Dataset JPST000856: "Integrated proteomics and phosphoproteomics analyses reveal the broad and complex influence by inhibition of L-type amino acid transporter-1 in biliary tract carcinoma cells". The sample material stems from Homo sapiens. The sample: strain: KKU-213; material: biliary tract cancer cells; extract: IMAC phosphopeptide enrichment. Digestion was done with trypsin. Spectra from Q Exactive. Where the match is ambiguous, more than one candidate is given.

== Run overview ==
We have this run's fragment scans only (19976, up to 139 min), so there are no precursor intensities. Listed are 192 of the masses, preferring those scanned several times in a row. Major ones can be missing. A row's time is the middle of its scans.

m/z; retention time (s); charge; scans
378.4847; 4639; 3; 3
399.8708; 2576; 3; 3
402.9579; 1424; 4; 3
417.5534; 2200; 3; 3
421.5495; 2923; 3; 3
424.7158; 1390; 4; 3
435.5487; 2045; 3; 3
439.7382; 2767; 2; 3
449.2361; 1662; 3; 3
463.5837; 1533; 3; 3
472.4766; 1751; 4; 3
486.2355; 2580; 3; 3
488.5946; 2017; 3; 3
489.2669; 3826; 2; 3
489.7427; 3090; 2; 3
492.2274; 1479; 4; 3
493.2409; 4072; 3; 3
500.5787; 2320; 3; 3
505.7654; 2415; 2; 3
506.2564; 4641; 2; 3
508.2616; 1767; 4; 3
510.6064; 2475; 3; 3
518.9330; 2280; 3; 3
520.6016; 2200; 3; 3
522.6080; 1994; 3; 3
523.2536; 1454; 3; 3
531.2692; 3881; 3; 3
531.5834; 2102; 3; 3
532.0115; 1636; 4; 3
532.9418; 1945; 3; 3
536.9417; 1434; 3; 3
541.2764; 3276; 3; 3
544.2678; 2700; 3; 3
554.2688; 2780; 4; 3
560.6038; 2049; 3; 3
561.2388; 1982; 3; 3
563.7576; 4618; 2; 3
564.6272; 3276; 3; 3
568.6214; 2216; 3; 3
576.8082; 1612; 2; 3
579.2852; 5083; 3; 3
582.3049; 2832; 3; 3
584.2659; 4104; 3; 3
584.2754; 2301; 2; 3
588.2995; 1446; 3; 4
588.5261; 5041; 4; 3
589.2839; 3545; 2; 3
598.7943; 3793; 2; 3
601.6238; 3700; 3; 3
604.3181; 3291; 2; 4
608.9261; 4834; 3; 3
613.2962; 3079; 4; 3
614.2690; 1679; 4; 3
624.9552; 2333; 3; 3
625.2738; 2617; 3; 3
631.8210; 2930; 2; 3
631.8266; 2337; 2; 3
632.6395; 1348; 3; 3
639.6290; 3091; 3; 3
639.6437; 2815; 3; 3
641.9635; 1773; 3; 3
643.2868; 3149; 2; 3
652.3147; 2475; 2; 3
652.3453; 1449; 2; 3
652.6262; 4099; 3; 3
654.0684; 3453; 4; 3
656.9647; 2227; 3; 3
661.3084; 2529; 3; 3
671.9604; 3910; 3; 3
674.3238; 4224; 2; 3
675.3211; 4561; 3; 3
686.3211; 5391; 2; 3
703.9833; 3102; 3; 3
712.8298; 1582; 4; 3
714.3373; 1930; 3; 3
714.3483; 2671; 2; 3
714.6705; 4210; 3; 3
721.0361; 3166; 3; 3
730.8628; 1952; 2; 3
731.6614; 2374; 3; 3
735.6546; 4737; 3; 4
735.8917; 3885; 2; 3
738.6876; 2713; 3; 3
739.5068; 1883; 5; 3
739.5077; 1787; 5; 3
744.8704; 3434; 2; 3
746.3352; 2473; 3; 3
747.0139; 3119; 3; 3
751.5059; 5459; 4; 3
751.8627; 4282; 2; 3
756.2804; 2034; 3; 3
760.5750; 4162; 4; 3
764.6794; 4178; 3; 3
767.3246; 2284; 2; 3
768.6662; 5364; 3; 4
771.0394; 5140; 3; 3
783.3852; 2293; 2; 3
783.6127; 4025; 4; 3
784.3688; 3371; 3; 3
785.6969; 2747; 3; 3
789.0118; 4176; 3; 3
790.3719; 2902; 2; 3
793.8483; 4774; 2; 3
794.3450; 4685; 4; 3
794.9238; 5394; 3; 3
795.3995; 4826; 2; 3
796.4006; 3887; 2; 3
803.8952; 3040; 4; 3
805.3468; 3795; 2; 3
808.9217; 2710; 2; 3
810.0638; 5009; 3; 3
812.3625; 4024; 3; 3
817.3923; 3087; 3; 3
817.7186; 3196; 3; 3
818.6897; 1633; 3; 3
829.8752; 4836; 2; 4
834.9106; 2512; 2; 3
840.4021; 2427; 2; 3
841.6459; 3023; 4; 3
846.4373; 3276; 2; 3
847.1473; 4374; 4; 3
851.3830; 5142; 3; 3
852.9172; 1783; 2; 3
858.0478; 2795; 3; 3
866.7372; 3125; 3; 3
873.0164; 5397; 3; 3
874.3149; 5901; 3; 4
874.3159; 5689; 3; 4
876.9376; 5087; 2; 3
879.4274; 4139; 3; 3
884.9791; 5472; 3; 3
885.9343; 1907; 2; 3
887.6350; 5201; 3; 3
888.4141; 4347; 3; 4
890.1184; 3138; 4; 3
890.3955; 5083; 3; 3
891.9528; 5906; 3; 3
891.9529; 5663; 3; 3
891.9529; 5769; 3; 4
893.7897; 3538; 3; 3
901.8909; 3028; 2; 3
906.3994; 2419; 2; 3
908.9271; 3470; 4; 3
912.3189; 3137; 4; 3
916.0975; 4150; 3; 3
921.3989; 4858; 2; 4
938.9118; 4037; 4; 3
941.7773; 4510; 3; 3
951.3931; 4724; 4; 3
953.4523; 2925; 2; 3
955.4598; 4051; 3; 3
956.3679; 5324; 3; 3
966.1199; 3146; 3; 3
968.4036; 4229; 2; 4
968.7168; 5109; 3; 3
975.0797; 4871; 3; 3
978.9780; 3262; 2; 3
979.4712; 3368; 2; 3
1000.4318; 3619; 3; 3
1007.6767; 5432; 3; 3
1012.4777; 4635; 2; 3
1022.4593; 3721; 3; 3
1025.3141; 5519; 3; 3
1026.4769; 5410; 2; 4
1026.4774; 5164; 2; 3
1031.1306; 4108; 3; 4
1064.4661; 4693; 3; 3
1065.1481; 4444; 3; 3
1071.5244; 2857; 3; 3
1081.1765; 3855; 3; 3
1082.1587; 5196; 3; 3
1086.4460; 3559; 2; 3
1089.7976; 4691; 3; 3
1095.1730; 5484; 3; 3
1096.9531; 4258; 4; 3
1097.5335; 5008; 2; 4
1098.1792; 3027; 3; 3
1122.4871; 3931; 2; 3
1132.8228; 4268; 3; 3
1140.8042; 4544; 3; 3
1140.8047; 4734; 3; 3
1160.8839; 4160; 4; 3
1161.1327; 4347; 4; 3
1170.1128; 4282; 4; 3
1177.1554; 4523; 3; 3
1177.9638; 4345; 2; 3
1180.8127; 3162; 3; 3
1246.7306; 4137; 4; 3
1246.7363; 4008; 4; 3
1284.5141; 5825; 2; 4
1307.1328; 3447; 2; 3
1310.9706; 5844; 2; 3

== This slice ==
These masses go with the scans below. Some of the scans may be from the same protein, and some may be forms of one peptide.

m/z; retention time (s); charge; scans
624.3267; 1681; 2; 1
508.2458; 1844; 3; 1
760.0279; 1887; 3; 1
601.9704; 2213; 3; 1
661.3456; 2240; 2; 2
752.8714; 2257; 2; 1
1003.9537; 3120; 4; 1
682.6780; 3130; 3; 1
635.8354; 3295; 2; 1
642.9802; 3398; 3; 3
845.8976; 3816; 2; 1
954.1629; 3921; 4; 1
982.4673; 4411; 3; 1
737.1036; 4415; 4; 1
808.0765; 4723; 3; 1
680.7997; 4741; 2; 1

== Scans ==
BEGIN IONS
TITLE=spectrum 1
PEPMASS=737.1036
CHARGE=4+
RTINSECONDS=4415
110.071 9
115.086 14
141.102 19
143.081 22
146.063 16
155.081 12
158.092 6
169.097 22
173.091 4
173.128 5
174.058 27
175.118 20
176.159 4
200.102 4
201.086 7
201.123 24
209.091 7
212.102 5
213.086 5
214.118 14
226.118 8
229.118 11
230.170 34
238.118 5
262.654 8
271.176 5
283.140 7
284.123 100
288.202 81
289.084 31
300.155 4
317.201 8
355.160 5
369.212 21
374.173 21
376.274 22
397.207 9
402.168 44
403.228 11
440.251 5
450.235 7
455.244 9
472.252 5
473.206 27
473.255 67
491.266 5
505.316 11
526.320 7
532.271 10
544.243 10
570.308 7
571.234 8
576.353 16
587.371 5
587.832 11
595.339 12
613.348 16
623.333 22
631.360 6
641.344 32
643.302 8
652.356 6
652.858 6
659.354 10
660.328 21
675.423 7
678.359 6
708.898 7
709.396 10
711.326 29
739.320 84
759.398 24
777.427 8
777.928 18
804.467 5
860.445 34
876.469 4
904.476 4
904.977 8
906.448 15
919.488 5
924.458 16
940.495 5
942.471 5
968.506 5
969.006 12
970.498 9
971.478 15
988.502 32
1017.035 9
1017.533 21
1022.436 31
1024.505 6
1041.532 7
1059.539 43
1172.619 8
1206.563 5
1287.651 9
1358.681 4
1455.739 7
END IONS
Candidate: (+42.01)-MDLAAAAEPGAGS(+79.97)QHLEVRDEVAEK(+229.16) (99%)
From: DNA replication licensing factor MCM6 (MCM6, Q14566)
Annotation:
110.071	H immonium
146.063	a1
174.058	b1
230.170	cleaved tag
289.084	b2
374.173	a3
376.274	y1
402.168	b3
473.206	b4
505.316	y2
544.243	b5
576.353	y3
587.832	y8 2+
652.356	y9 2+
652.858	y9 2+ iso1
675.423	y4
708.898	y10 2+
709.396	y10 2+ iso1
777.427	y11 2+
804.467	y5
904.476	y14-H3PO4 2+
904.977	y14-H3PO4 2+ iso1
919.488	y6
968.506	y16-H3PO4 2+
969.006	y16-H3PO4 2+ iso1
1017.035	y17-H3PO4 2+
1017.533	y17-H3PO4 2+ iso1

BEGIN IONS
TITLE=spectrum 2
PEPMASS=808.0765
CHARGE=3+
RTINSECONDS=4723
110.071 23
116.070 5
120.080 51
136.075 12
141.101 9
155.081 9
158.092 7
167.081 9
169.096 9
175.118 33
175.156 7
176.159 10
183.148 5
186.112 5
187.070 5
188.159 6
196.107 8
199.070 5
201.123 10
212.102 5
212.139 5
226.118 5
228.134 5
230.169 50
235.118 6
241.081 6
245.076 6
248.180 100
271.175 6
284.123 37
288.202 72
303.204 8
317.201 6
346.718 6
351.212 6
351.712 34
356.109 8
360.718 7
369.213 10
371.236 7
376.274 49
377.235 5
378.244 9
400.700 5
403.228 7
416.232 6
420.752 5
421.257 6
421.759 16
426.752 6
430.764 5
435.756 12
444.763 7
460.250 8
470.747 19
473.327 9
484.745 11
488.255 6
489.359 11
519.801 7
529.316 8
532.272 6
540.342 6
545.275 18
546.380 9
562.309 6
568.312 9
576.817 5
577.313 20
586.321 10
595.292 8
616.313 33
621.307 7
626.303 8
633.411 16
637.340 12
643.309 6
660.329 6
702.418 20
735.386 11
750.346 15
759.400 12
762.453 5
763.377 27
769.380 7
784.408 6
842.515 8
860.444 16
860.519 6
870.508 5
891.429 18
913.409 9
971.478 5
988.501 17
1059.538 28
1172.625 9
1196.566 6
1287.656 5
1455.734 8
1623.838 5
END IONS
Candidate: unassigned

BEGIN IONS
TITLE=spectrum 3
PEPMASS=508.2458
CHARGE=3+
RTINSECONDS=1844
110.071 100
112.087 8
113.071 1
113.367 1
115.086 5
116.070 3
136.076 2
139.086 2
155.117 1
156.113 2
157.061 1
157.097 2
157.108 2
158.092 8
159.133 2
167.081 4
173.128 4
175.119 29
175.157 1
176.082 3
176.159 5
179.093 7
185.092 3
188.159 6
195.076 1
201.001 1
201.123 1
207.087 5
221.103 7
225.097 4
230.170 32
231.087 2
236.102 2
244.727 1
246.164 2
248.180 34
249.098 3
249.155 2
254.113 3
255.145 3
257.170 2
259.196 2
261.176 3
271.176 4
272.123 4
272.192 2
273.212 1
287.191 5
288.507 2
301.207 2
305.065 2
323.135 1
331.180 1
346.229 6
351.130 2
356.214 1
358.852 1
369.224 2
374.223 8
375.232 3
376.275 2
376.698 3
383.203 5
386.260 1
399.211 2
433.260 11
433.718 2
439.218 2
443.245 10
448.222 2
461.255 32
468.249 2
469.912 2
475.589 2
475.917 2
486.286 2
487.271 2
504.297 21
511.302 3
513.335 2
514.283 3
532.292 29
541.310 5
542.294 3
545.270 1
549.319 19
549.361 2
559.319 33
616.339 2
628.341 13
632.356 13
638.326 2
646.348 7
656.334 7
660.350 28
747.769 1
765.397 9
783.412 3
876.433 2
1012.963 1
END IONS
Candidate: (+229.16)-GSSAQHS(+79.97)PSSLR (99%)
From: Endonuclease/exonuclease/phosphatase family domain-containing protein 1 (EEPD1, Q7L9B9)
Annotation:
110.071	H immonium
112.087	R-NH3 immonium
157.097	internal-PS-CO
157.108	y1-H2O
158.092	y1-NH3
167.081	internal-PS-H2O
173.128	internal-SL-CO
175.119	y1
185.092	internal-PS
201.123	internal-SL
230.170	cleaved tag
254.113	internal-PSS-H2O
259.196	a1
271.176	y2-NH3
272.123	internal-PSS
287.191	b1
305.065	internal-HS(+79.97)
346.229	a2
356.214	b2-H2O
374.223	b2
375.232	y3
383.203	y7-H3PO4 2+
399.211	b6 2+
433.260	a3
433.718	b7-H3PO4 2+
443.245	b3-H2O
461.255	b3
475.589	precursor-H3PO4 3+
504.297	a4
514.283	b4-H2O
532.292	b4
541.310	y5-H2O
542.294	y5-NH3
559.319	y5
628.341	y6-H3PO4
632.356	a5
660.350	b5
765.397	y7-H3PO4

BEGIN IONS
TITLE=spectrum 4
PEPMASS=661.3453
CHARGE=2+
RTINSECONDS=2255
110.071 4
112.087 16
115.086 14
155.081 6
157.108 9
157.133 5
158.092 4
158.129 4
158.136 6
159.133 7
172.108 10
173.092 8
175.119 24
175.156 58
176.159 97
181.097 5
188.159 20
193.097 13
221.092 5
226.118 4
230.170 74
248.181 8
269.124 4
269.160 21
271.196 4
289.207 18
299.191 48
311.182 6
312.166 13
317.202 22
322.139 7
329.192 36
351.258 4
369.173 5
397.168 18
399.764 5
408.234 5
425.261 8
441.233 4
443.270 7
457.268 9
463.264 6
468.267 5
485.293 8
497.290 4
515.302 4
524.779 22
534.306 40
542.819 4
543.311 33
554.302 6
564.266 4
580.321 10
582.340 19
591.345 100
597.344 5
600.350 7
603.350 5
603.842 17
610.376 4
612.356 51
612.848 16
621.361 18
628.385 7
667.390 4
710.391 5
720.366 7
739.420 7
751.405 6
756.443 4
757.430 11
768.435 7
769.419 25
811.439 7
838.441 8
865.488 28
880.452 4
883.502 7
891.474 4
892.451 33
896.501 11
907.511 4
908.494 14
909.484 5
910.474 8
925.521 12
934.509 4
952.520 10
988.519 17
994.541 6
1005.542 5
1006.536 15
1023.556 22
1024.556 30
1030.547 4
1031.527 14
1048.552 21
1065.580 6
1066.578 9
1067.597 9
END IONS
Candidate: (+229.16)-S(+79.97)RPRGFHR (90%)
From: Motilin receptor (MLNR, O43193)
Annotation:
110.071	H immonium
112.087	R-NH3 immonium
157.108	y1-H2O
158.092	y1-NH3
175.119	y1
230.170	cleaved tag
369.173	a1
397.168	b1
441.233	y3-H2O
463.264	y7 2+
612.356	precursor-H3PO4 2+
769.419	y6
908.494	y7-NH3
925.521	y7

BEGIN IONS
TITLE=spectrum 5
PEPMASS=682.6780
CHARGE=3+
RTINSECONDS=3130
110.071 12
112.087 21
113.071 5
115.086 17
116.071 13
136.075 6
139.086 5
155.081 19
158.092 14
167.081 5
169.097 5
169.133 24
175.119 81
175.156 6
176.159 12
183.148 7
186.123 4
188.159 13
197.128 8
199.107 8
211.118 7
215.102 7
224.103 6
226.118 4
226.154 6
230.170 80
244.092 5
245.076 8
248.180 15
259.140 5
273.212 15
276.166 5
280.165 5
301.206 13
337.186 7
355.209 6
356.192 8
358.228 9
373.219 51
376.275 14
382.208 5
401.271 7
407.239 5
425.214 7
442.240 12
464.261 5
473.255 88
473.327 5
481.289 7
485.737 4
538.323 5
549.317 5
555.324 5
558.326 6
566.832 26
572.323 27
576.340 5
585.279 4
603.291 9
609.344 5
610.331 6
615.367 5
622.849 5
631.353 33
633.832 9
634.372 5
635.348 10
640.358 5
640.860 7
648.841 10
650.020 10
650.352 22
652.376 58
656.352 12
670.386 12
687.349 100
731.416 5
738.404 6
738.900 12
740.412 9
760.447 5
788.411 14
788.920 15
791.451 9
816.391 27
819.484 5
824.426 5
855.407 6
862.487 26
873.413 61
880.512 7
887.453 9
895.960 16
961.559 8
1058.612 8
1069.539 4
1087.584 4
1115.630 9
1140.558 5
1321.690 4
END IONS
Candidate: unidentified

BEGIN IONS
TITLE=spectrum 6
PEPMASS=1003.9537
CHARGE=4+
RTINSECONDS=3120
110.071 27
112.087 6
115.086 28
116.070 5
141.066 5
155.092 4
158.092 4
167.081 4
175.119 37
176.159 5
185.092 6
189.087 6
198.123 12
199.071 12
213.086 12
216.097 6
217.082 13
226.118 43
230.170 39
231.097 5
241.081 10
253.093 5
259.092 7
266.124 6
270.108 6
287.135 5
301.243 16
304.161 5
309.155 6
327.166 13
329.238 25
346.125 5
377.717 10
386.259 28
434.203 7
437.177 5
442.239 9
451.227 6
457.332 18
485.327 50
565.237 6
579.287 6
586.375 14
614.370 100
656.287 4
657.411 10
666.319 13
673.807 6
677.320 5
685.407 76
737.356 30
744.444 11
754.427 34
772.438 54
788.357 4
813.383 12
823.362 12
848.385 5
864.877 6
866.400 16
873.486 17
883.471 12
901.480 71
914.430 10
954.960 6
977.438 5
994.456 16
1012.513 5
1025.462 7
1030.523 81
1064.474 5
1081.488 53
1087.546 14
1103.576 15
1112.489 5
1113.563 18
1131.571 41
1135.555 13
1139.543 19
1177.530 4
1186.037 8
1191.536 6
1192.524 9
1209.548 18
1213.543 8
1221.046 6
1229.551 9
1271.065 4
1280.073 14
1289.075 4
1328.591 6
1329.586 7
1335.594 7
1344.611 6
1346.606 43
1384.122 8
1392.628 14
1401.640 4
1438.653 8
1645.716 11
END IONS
Candidate: (+229.16)-VGVEASEETPQTSSSSARPGT(+79.97)PSDHQSQEASQFER (70%) or (+229.16)-VGVEASEETPQTSSSS(+79.97)ARPGTPSDHQSQEASQFER (10%) or (+229.16)-VGVEASEETPQTSS(+79.97)SSARPGTPSDHQSQEASQFER (5%) or (+229.16)-VGVEASEETPQTSSS(+79.97)SARPGTPSDHQSQEASQFER (5%)
Positional isomers that this scan does not fully resolve.
From: GRB10-interacting GYF protein 2 (GIGYF2, Q6Y7W6)
Annotation, assuming the first:
110.071	H immonium
112.087	R-NH3 immonium
158.092	y1-NH3
167.081	internal-PS-H2O
175.119	y1
185.092	internal-PS
189.087	internal-TS
199.071	internal-SE-H2O
213.086	internal-ET-H2O
216.097	internal-QS
217.082	internal-SE
226.118	y3 2+
230.170	cleaved tag
231.097	internal-ET
241.081	internal-EE-H2O
253.093	internal-DH
259.092	internal-EE
266.124	internal-HQ
287.135	y2-NH3
301.243	a1
304.161	y2
309.155	internal-TPQ-H2O
327.166	internal-TPQ
329.238	b1
346.125	internal-SEE
386.259	b2
434.203	y3-NH3
437.177	internal-PSDH
451.227	y3
457.332	a3
485.327	b3
565.237	internal-PSDHQ
579.287	y4
586.375	a4
614.370	b4
657.411	a5
666.319	y5
673.807	y11 2+
685.407	b5
737.356	y6
744.444	a6
754.427	b6-H2O
772.438	b6
823.362	y14 2+
848.385	y7-H2O
864.877	y15-H3PO4 2+
866.400	y7
873.486	a7
883.471	b7-H2O
901.480	b7
977.438	y8-NH3
994.456	y8
1012.513	b8-H2O
1030.523	b8
1081.488	y9
1103.576	a9
1113.563	b9-H2O
1131.571	b9
1135.555	b21-H3PO4 2+
1186.037	y22-H3PO4 2+
1191.536	y10-H2O
1192.524	y10-NH3
1209.548	y10
1229.551	y23-H3PO4 2+
1280.073	y24-H3PO4 2+
1328.591	y11-H2O
1329.586	y11-NH3
1346.606	y11
1392.628	y26-H3PO4 2+
1645.716	y14

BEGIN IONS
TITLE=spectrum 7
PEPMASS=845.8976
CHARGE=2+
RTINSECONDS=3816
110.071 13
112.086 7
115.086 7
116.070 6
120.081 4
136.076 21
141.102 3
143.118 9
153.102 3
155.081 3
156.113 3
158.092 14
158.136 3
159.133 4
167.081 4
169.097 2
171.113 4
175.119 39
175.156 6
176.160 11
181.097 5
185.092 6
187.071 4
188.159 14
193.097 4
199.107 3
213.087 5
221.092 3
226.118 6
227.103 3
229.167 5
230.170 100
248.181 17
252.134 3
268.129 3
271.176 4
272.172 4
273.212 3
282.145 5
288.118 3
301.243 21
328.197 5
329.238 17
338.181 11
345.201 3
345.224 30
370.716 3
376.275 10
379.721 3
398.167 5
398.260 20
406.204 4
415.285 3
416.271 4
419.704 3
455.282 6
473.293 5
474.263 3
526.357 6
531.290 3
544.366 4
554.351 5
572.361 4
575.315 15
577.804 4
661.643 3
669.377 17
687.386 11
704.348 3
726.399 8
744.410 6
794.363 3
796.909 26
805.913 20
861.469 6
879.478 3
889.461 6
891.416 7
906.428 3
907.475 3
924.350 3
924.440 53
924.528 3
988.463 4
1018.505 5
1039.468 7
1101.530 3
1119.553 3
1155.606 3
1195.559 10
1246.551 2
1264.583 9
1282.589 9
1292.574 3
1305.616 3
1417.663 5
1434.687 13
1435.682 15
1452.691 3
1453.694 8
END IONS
Candidate: (+229.16)-VS(+79.97)GVDGYETEGIR (99%)
From: DNA replication licensing factor MCM6 (MCM6, Q14566)
Annotation:
112.086	R-NH3 immonium
136.076	Y immonium
143.118	internal-GI-CO
158.092	y1-NH3
171.113	internal-GI
175.119	y1
187.071	internal-EG
193.097	internal-GY-CO
221.092	internal-GY
230.170	cleaved tag
271.176	y2-NH3
288.118	internal-TEG
301.243	a1
328.197	y3-NH3
329.238	b1
345.224	y3
398.260	b2-H3PO4
455.282	b3-H3PO4
474.263	y4
554.351	b4-H3PO4
575.315	y5
669.377	b5-H3PO4
726.399	b6-H3PO4
796.909	precursor-H3PO4 2+
889.461	b7-H3PO4
906.428	y8-H2O
924.440	y8
1018.505	b8-H3PO4
1039.468	y9
1119.553	b9-H3PO4
1195.559	y11
1264.583	y12-H3PO4
1305.616	b11-H3PO4

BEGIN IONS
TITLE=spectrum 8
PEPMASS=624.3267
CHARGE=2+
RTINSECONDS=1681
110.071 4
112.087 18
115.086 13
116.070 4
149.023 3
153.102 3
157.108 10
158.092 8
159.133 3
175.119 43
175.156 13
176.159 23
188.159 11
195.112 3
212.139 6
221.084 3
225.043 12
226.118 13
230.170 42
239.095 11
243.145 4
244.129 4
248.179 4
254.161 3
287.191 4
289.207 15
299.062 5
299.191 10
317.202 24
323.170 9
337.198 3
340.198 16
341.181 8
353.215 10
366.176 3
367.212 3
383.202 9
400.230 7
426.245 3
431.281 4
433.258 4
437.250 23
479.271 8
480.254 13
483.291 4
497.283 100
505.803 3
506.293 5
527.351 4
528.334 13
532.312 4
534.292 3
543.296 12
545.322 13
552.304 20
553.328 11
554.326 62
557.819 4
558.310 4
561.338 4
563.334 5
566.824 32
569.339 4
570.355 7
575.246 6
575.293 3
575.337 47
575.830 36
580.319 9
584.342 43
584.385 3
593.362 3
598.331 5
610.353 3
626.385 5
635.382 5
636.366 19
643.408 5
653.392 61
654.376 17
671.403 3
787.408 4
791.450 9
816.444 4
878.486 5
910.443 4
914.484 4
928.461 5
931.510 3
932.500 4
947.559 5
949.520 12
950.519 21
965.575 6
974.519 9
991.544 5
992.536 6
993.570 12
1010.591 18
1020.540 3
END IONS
Candidate: (+229.16)-SPRT(+79.97)PPQR (99%)
From: UBX domain-containing protein 2B (UBXN2B, Q14CS0)
Annotation:
112.087	R-NH3 immonium
157.108	y1-H2O
158.092	y1-NH3
175.119	y1
230.170	cleaved tag
289.207	a1
317.202	b1
323.170	internal-PPQ
383.202	y3-NH3
400.230	y3
479.271	y4-H2O
480.254	y4-NH3
497.283	y4
553.328	b3-NH3
570.355	b3
575.337	precursor-H3PO4 2+
580.319	y5-H3PO4
653.392	b4-H3PO4

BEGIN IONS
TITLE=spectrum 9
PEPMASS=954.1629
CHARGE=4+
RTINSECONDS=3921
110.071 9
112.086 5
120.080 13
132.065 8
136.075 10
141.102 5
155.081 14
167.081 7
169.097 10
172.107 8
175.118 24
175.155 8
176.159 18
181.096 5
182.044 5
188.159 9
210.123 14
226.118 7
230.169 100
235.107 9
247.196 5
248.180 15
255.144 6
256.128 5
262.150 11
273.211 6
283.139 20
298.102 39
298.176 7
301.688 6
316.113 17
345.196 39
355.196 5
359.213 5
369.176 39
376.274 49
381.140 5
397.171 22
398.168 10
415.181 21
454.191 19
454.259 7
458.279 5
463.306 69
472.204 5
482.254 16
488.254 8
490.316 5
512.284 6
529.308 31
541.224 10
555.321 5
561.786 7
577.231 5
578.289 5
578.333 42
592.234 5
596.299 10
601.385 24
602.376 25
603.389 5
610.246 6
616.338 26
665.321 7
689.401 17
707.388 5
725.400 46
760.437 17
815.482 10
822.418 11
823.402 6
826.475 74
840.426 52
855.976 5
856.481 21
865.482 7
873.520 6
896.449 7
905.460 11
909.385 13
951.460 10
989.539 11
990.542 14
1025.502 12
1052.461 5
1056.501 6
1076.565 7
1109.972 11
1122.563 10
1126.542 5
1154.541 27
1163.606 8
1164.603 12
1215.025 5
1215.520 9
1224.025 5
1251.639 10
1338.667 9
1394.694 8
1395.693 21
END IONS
Candidate: (+229.16)-DHNSEDEDEDK(+229.16)Y(+79.97)ADDIDM(+15.99)PGQN(+0.98)FDSK(+229.16) (45%) or (+229.16)-DHNS(+79.97)EDEDEDK(+229.16)YADDIDM(+15.99)PGQNFDSK(+229.16) isolated at M+1 (45%)
From: Pre-mRNA-splicing factor SLU7 (SLU7, O95391)
Annotation, assuming the first:
110.071	H immonium
120.080	F immonium
136.075	Y immonium
230.169	cleaved tag
283.139	internal-PGQ
345.196	b1
376.274	y1
398.168	internal-PGQN(+0.98)
415.181	internal-ADDI
454.259	a2
463.306	y2
482.254	b2
561.786	y8 2+
577.231	b8-H2O 2+
578.289	b3-H2O
578.333	y3
596.299	b3
665.321	b4-H2O
707.388	y4-H2O
725.400	y4
822.418	y5-H2O
823.402	y5-NH3
840.426	y5
909.385	b6-H2O
951.460	y6-NH3
1025.502	y7
1122.563	y8

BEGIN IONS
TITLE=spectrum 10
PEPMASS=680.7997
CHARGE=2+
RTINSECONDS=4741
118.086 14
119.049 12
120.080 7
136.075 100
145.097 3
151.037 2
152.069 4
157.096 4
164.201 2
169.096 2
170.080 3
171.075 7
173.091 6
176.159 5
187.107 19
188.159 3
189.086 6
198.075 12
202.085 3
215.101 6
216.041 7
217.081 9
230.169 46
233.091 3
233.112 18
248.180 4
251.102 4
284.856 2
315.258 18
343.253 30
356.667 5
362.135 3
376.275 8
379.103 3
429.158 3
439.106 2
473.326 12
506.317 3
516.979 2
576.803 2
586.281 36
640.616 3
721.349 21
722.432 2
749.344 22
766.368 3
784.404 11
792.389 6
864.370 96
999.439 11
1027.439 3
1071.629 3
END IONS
Candidate: (+229.16)-IY(+79.97)YDYTDV (75%) or (+229.16)-IYY(+79.97)DYTDV (25%)
Positional isomers that this scan does not fully resolve.
From: G-protein coupled receptor 87 (GPR87, Q9BY21)
Annotation, assuming the first:
118.086	y1
136.075	Y immonium
189.086	internal-TD-CO
215.101	y2-H2O
216.041	Y(ph) immonium
217.081	internal-TD
230.169	cleaved tag
233.112	y2
315.258	a1
343.253	b1
586.281	b2
721.349	a3
749.344	b3
864.370	b4
999.439	a5
1027.439	b5

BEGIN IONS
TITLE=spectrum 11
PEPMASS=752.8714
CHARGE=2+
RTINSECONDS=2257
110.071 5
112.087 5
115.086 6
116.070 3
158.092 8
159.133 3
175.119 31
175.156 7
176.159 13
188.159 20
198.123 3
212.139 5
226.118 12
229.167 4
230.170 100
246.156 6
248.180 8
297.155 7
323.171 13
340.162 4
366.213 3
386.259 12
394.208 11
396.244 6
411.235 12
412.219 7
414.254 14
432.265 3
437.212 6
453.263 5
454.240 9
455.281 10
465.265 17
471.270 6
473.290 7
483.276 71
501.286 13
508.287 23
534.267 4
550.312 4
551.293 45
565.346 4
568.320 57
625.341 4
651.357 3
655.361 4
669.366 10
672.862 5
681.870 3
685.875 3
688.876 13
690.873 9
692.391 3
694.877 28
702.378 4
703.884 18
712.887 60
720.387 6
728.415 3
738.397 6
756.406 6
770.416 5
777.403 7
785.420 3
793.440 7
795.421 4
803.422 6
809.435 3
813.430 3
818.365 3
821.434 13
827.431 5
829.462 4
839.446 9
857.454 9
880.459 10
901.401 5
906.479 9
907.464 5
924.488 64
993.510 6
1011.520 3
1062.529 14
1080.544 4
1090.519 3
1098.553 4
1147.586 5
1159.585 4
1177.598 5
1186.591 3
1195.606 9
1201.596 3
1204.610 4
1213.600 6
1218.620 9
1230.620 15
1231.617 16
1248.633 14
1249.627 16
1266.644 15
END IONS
Candidate: (+229.16)-PSS(+79.97)PGTTPPQAR (90%) or (+229.16)-PS(+79.97)SPGTTPPQAR (5%)
Positional isomers that this scan does not fully resolve.
From: Chromatin assembly factor 1 subunit B (CHAF1B, Q13112)
Annotation, assuming the first:
112.087	R-NH3 immonium
158.092	y1-NH3
175.119	y1
230.170	cleaved tag
246.156	y2
297.155	internal-PQA
323.171	internal-PPQ
386.259	a2
394.208	internal-PPQA
396.244	b2-H2O
414.254	b2
454.240	y4-NH3
471.270	y4
483.276	b3-H3PO4
551.293	y5-NH3
568.320	y5
651.357	y6-H2O
669.366	y6
703.884	precursor-H3PO4 2+
738.397	b6-H3PO4
770.416	y7
818.365	b6-H2O
827.431	y8
839.446	b7-H3PO4
906.479	y9-H2O
907.464	y9-NH3
924.488	y9
993.510	y10-H3PO4
1080.544	y11-H3PO4

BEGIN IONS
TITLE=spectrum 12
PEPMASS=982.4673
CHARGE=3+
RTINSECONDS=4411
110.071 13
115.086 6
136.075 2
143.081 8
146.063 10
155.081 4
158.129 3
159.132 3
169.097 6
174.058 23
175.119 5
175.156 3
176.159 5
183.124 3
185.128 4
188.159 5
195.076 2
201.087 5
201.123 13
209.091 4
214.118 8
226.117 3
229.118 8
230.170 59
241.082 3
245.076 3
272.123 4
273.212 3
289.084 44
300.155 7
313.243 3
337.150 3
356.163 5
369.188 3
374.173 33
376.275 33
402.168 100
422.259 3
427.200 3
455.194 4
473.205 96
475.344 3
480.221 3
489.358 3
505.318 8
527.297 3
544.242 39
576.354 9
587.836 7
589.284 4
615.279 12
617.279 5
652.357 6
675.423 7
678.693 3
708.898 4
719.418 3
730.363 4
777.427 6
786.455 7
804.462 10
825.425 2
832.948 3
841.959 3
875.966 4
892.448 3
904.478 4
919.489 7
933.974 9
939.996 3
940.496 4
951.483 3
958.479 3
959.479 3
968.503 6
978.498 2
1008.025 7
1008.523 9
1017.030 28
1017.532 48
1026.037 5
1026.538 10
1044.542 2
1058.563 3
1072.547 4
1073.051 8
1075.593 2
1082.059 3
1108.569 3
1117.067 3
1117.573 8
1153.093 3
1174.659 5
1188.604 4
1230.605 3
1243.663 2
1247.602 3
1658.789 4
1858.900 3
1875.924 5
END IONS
The same neutral mass as scan 1, at another charge and at about the same time. The peaks in common include that scan's y3, y4, y5, y6, y8 2+, y9 2+, y10 2+ and y11 2+.
Candidate: (+42.01)-MDLAAAAEPGAGS(+79.97)QHLEVRDEVAEK(+229.16) (99%)
From: DNA replication licensing factor MCM6 (MCM6, Q14566)
Annotation:
110.071	H immonium
115.086	internal-AA-CO
143.081	internal-AA
146.063	a1
155.081	internal-PG
174.058	b1
185.128	internal-LA
201.087	internal-AE
201.123	internal-DL-CO
214.118	internal-AAA
226.117	internal-PGA
229.118	internal-DL
230.170	cleaved tag
245.076	internal-DE
272.123	internal-AAE
289.084	b2
300.155	internal-DLA
374.173	a3
376.275	y1
402.168	b3
455.194	b4-H2O
473.205	b4
505.318	y2
544.242	b5
576.354	y3
587.836	y8 2+
615.279	b6
652.357	y9 2+
675.423	y4
708.898	y10 2+
777.427	y11 2+
786.455	y5-H2O
804.462	y5
832.948	y12-NH3 2+
875.966	y13-H3PO4 2+
904.478	y14-H3PO4 2+
919.489	y6
939.996	y15-H3PO4 2+
940.496	y15-H3PO4 2+ iso1
968.503	y16-H3PO4 2+
1017.030	y17-H3PO4 2+
1017.532	y17-H3PO4 2+ iso1
1058.563	y7-NH3
1075.593	y7
1117.067	y19-H3PO4 2+
1174.659	y8

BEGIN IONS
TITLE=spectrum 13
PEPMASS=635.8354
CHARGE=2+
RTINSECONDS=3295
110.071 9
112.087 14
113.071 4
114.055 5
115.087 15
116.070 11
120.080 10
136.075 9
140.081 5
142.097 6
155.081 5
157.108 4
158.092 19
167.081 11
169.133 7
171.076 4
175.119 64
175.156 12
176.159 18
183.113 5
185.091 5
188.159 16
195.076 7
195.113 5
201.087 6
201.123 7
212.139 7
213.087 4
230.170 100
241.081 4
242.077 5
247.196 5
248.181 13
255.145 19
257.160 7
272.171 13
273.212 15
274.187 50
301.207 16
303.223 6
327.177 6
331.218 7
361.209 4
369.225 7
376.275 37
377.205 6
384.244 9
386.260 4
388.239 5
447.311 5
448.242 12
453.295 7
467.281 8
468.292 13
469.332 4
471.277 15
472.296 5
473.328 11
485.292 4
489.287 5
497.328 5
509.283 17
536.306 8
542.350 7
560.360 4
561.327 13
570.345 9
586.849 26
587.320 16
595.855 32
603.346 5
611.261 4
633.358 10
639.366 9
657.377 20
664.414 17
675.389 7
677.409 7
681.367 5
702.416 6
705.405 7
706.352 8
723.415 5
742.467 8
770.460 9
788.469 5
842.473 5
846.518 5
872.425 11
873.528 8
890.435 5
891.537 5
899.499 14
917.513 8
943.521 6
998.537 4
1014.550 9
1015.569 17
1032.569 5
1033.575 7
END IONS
Candidate: (+229.16)-TGT(+79.97)VSLEVR (98%)
From: Fatty acid synthase (FASN, P49327)
Annotation:
112.087	R-NH3 immonium
157.108	y1-H2O
158.092	y1-NH3
175.119	y1
230.170	cleaved tag
257.160	y2-NH3
274.187	y2
303.223	a1
331.218	b1
388.239	b2
471.277	b3-H3PO4
570.345	b4-H3PO4
586.849	precursor-H3PO4 2+
603.346	y5
657.377	b5-H3PO4
702.416	y6
770.460	b6-H3PO4
842.473	y8-H3PO4
899.499	b7-H3PO4

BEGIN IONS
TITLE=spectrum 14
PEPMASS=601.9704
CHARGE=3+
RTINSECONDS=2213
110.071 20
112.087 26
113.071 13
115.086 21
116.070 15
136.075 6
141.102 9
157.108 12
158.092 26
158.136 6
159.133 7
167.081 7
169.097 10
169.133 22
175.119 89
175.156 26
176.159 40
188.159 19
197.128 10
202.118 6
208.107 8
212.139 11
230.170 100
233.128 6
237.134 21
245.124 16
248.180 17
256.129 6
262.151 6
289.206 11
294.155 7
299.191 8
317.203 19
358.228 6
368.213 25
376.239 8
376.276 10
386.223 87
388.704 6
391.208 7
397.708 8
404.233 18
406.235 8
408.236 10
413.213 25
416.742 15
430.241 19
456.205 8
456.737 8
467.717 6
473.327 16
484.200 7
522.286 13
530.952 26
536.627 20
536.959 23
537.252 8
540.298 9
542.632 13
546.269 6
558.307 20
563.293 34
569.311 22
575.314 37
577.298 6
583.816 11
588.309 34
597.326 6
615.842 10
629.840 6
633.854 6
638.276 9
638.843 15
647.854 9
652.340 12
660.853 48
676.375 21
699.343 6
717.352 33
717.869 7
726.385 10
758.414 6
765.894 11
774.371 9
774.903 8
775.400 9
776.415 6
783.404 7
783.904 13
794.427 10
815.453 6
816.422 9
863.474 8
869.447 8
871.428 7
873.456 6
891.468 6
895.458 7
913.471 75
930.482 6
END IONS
Candidate: (+229.16)-SS(+79.97)PGPRPVEGTPASR (98%)
From: Chromatin assembly factor 1 subunit B (CHAF1B, Q13112)
Annotation:
112.087	R-NH3 immonium
157.108	y1-H2O
158.092	y1-NH3
175.119	y1
230.170	cleaved tag
245.124	y2-NH3
256.129	internal-GTP
262.151	y2
289.206	a1
317.203	b1
386.223	b2-H3PO4
408.236	internal-PGPR
413.213	y4-NH3
430.241	y4
456.205	a2
484.200	b2
540.298	b4-H3PO4
569.311	precursor-H3PO4 3+
583.816	y11 2+
588.309	y6
638.276	b4
638.843	b11-H3PO4 2+
652.340	y13-NH3 2+
660.853	y13 2+
699.343	y7-H2O
717.352	y7
816.422	y8
895.458	y9-H2O
913.471	y9

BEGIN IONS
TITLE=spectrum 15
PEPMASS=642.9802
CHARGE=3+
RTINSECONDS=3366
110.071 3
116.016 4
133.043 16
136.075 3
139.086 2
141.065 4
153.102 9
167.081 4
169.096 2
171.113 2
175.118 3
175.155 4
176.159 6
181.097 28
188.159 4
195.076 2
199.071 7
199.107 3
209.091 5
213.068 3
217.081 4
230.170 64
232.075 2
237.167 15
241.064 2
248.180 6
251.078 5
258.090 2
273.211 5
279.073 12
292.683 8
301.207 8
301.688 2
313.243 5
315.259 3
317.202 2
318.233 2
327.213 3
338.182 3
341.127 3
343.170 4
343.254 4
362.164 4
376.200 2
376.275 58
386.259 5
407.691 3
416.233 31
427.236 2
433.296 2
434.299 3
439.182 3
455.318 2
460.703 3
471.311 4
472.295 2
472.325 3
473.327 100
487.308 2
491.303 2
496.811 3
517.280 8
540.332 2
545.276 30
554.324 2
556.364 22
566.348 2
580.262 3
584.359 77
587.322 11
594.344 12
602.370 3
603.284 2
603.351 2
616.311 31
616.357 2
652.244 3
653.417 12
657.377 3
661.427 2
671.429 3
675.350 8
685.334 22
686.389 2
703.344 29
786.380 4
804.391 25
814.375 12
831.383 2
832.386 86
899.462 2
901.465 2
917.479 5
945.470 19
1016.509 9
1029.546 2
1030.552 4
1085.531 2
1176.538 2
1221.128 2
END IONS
Candidate: (+229.16)-ADEASELAC(+57.02)PT(+79.97)PK(+229.16) (99%)
From: Fatty acid synthase (FASN, P49327)
Annotation:
133.043	C(cam) immonium
199.071	internal-SE-H2O
217.081	internal-SE
230.170	cleaved tag
232.075	internal-AC(+57.02)
237.167	y2 2+
251.078	internal-PT(+79.97)-CO
258.090	internal-C(+57.02)P
273.211	a1
279.073	internal-PT(+79.97)
301.207	b1
327.213	y4-H3PO4 2+
376.200	y4 2+
376.275	y1
416.233	b2
455.318	y2-H2O
473.327	y2
517.280	a3
545.276	b3
556.364	y3-H3PO4
616.311	b4
653.417	y4-H3PO4
675.350	a5
685.334	b5-H2O
703.344	b5
804.391	a6
814.375	b6-H2O
832.386	b6
917.479	a7
945.470	b7
1016.509	b8
1176.538	b9

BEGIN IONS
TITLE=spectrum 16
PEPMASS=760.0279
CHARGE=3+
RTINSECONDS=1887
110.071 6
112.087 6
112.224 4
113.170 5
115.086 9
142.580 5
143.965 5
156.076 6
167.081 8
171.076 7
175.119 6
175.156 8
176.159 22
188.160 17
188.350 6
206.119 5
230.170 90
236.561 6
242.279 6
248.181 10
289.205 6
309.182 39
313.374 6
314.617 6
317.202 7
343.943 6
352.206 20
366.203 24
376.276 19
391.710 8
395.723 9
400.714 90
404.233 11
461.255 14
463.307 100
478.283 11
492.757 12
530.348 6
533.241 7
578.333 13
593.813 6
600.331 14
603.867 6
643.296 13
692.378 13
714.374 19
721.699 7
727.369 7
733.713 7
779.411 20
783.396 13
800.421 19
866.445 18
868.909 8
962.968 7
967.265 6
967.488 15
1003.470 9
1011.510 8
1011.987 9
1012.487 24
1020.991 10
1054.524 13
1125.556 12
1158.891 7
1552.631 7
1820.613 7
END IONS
Candidate: (+229.16)-SSGRNS(+79.97)PSAASTSSNDSK(+229.16) (99%)
From: Arginine-glutamic acid dipeptide repeats protein (RERE, Q9P2R6)
Annotation:
112.087	R-NH3 immonium
230.170	cleaved tag
289.205	a1
309.182	b4 2+
317.202	b1
366.203	b5 2+
376.276	y1
400.714	b6-H3PO4 2+
404.233	b2
461.255	b3
463.307	y2
492.757	b8-H3PO4 2+
578.333	y3
600.331	b4-NH3
692.378	y4
714.374	b5-NH3
727.369	precursor-H3PO4 3+
779.411	y5
800.421	b6-H3PO4
866.445	y6
967.488	y7
1054.524	y8
1125.556	y9

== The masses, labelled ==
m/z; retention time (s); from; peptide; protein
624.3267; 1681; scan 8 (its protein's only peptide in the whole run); (+229.16)-SPRT(+79.97)PPQR; UBXN2B (rests on one peptide)
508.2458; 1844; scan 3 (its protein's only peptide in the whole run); (+229.16)-GSSAQHS(+79.97)PSSLR; EEPD1 (rests on one peptide)
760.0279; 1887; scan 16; (+229.16)-SSGRNS(+79.97)PSAASTSSNDSK(+229.16); RERE
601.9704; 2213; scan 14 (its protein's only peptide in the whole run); (+229.16)-SS(+79.97)PGPRPVEGTPASR; CHAF1B (rests on one peptide)
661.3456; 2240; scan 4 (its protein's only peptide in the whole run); (+229.16)-S(+79.97)RPRGFHR; MLNR (rests on one peptide)
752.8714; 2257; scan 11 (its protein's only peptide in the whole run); (+229.16)-PSS(+79.97)PGTTPPQAR (site uncertain); CHAF1B (rests on one peptide)
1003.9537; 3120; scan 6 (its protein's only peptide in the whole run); (+229.16)-VGVEASEETPQTSSSSARPGT(+79.97)PSDHQSQEASQFER (site uncertain); GIGYF2 (rests on one peptide)
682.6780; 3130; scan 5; unknown; -
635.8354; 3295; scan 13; (+229.16)-TGT(+79.97)VSLEVR; FASN
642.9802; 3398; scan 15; (+229.16)-ADEASELAC(+57.02)PT(+79.97)PK(+229.16); FASN
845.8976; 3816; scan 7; (+229.16)-VS(+79.97)GVDGYETEGIR; MCM6
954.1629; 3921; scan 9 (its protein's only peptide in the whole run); (+229.16)-DHNSEDEDEDK(+229.16)Y(+79.97)ADDIDM(+15.99)PGQN(+0.98)FDSK(+229.16) (modification uncertain); SLU7 (rests on one peptide)
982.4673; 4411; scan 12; (+42.01)-MDLAAAAEPGAGS(+79.97)QHLEVRDEVAEK(+229.16); MCM6
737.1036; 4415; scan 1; (+42.01)-MDLAAAAEPGAGS(+79.97)QHLEVRDEVAEK(+229.16); MCM6
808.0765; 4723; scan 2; unknown; -
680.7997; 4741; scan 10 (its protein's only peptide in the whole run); (+229.16)-IY(+79.97)YDYTDV (site uncertain); GPR87 (rests on one peptide)

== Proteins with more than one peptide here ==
- Scans 1, 7 and 12: 2 peptides of DNA replication licensing factor MCM6 (MCM6, Q14566). These scans cover residues 1-25 and 270-282 of its 821 residues.
- Scans 11 and 14: 2 peptides of Chromatin assembly factor 1 subunit B (CHAF1B, Q13112). These scans cover residues 409-423 and 427-438 of its 559 residues.
- Scans 13 and 15: 2 peptides of Fatty acid synthase (FASN, P49327). These scans cover residues 928-936 and 2194-2206 of its 2511 residues.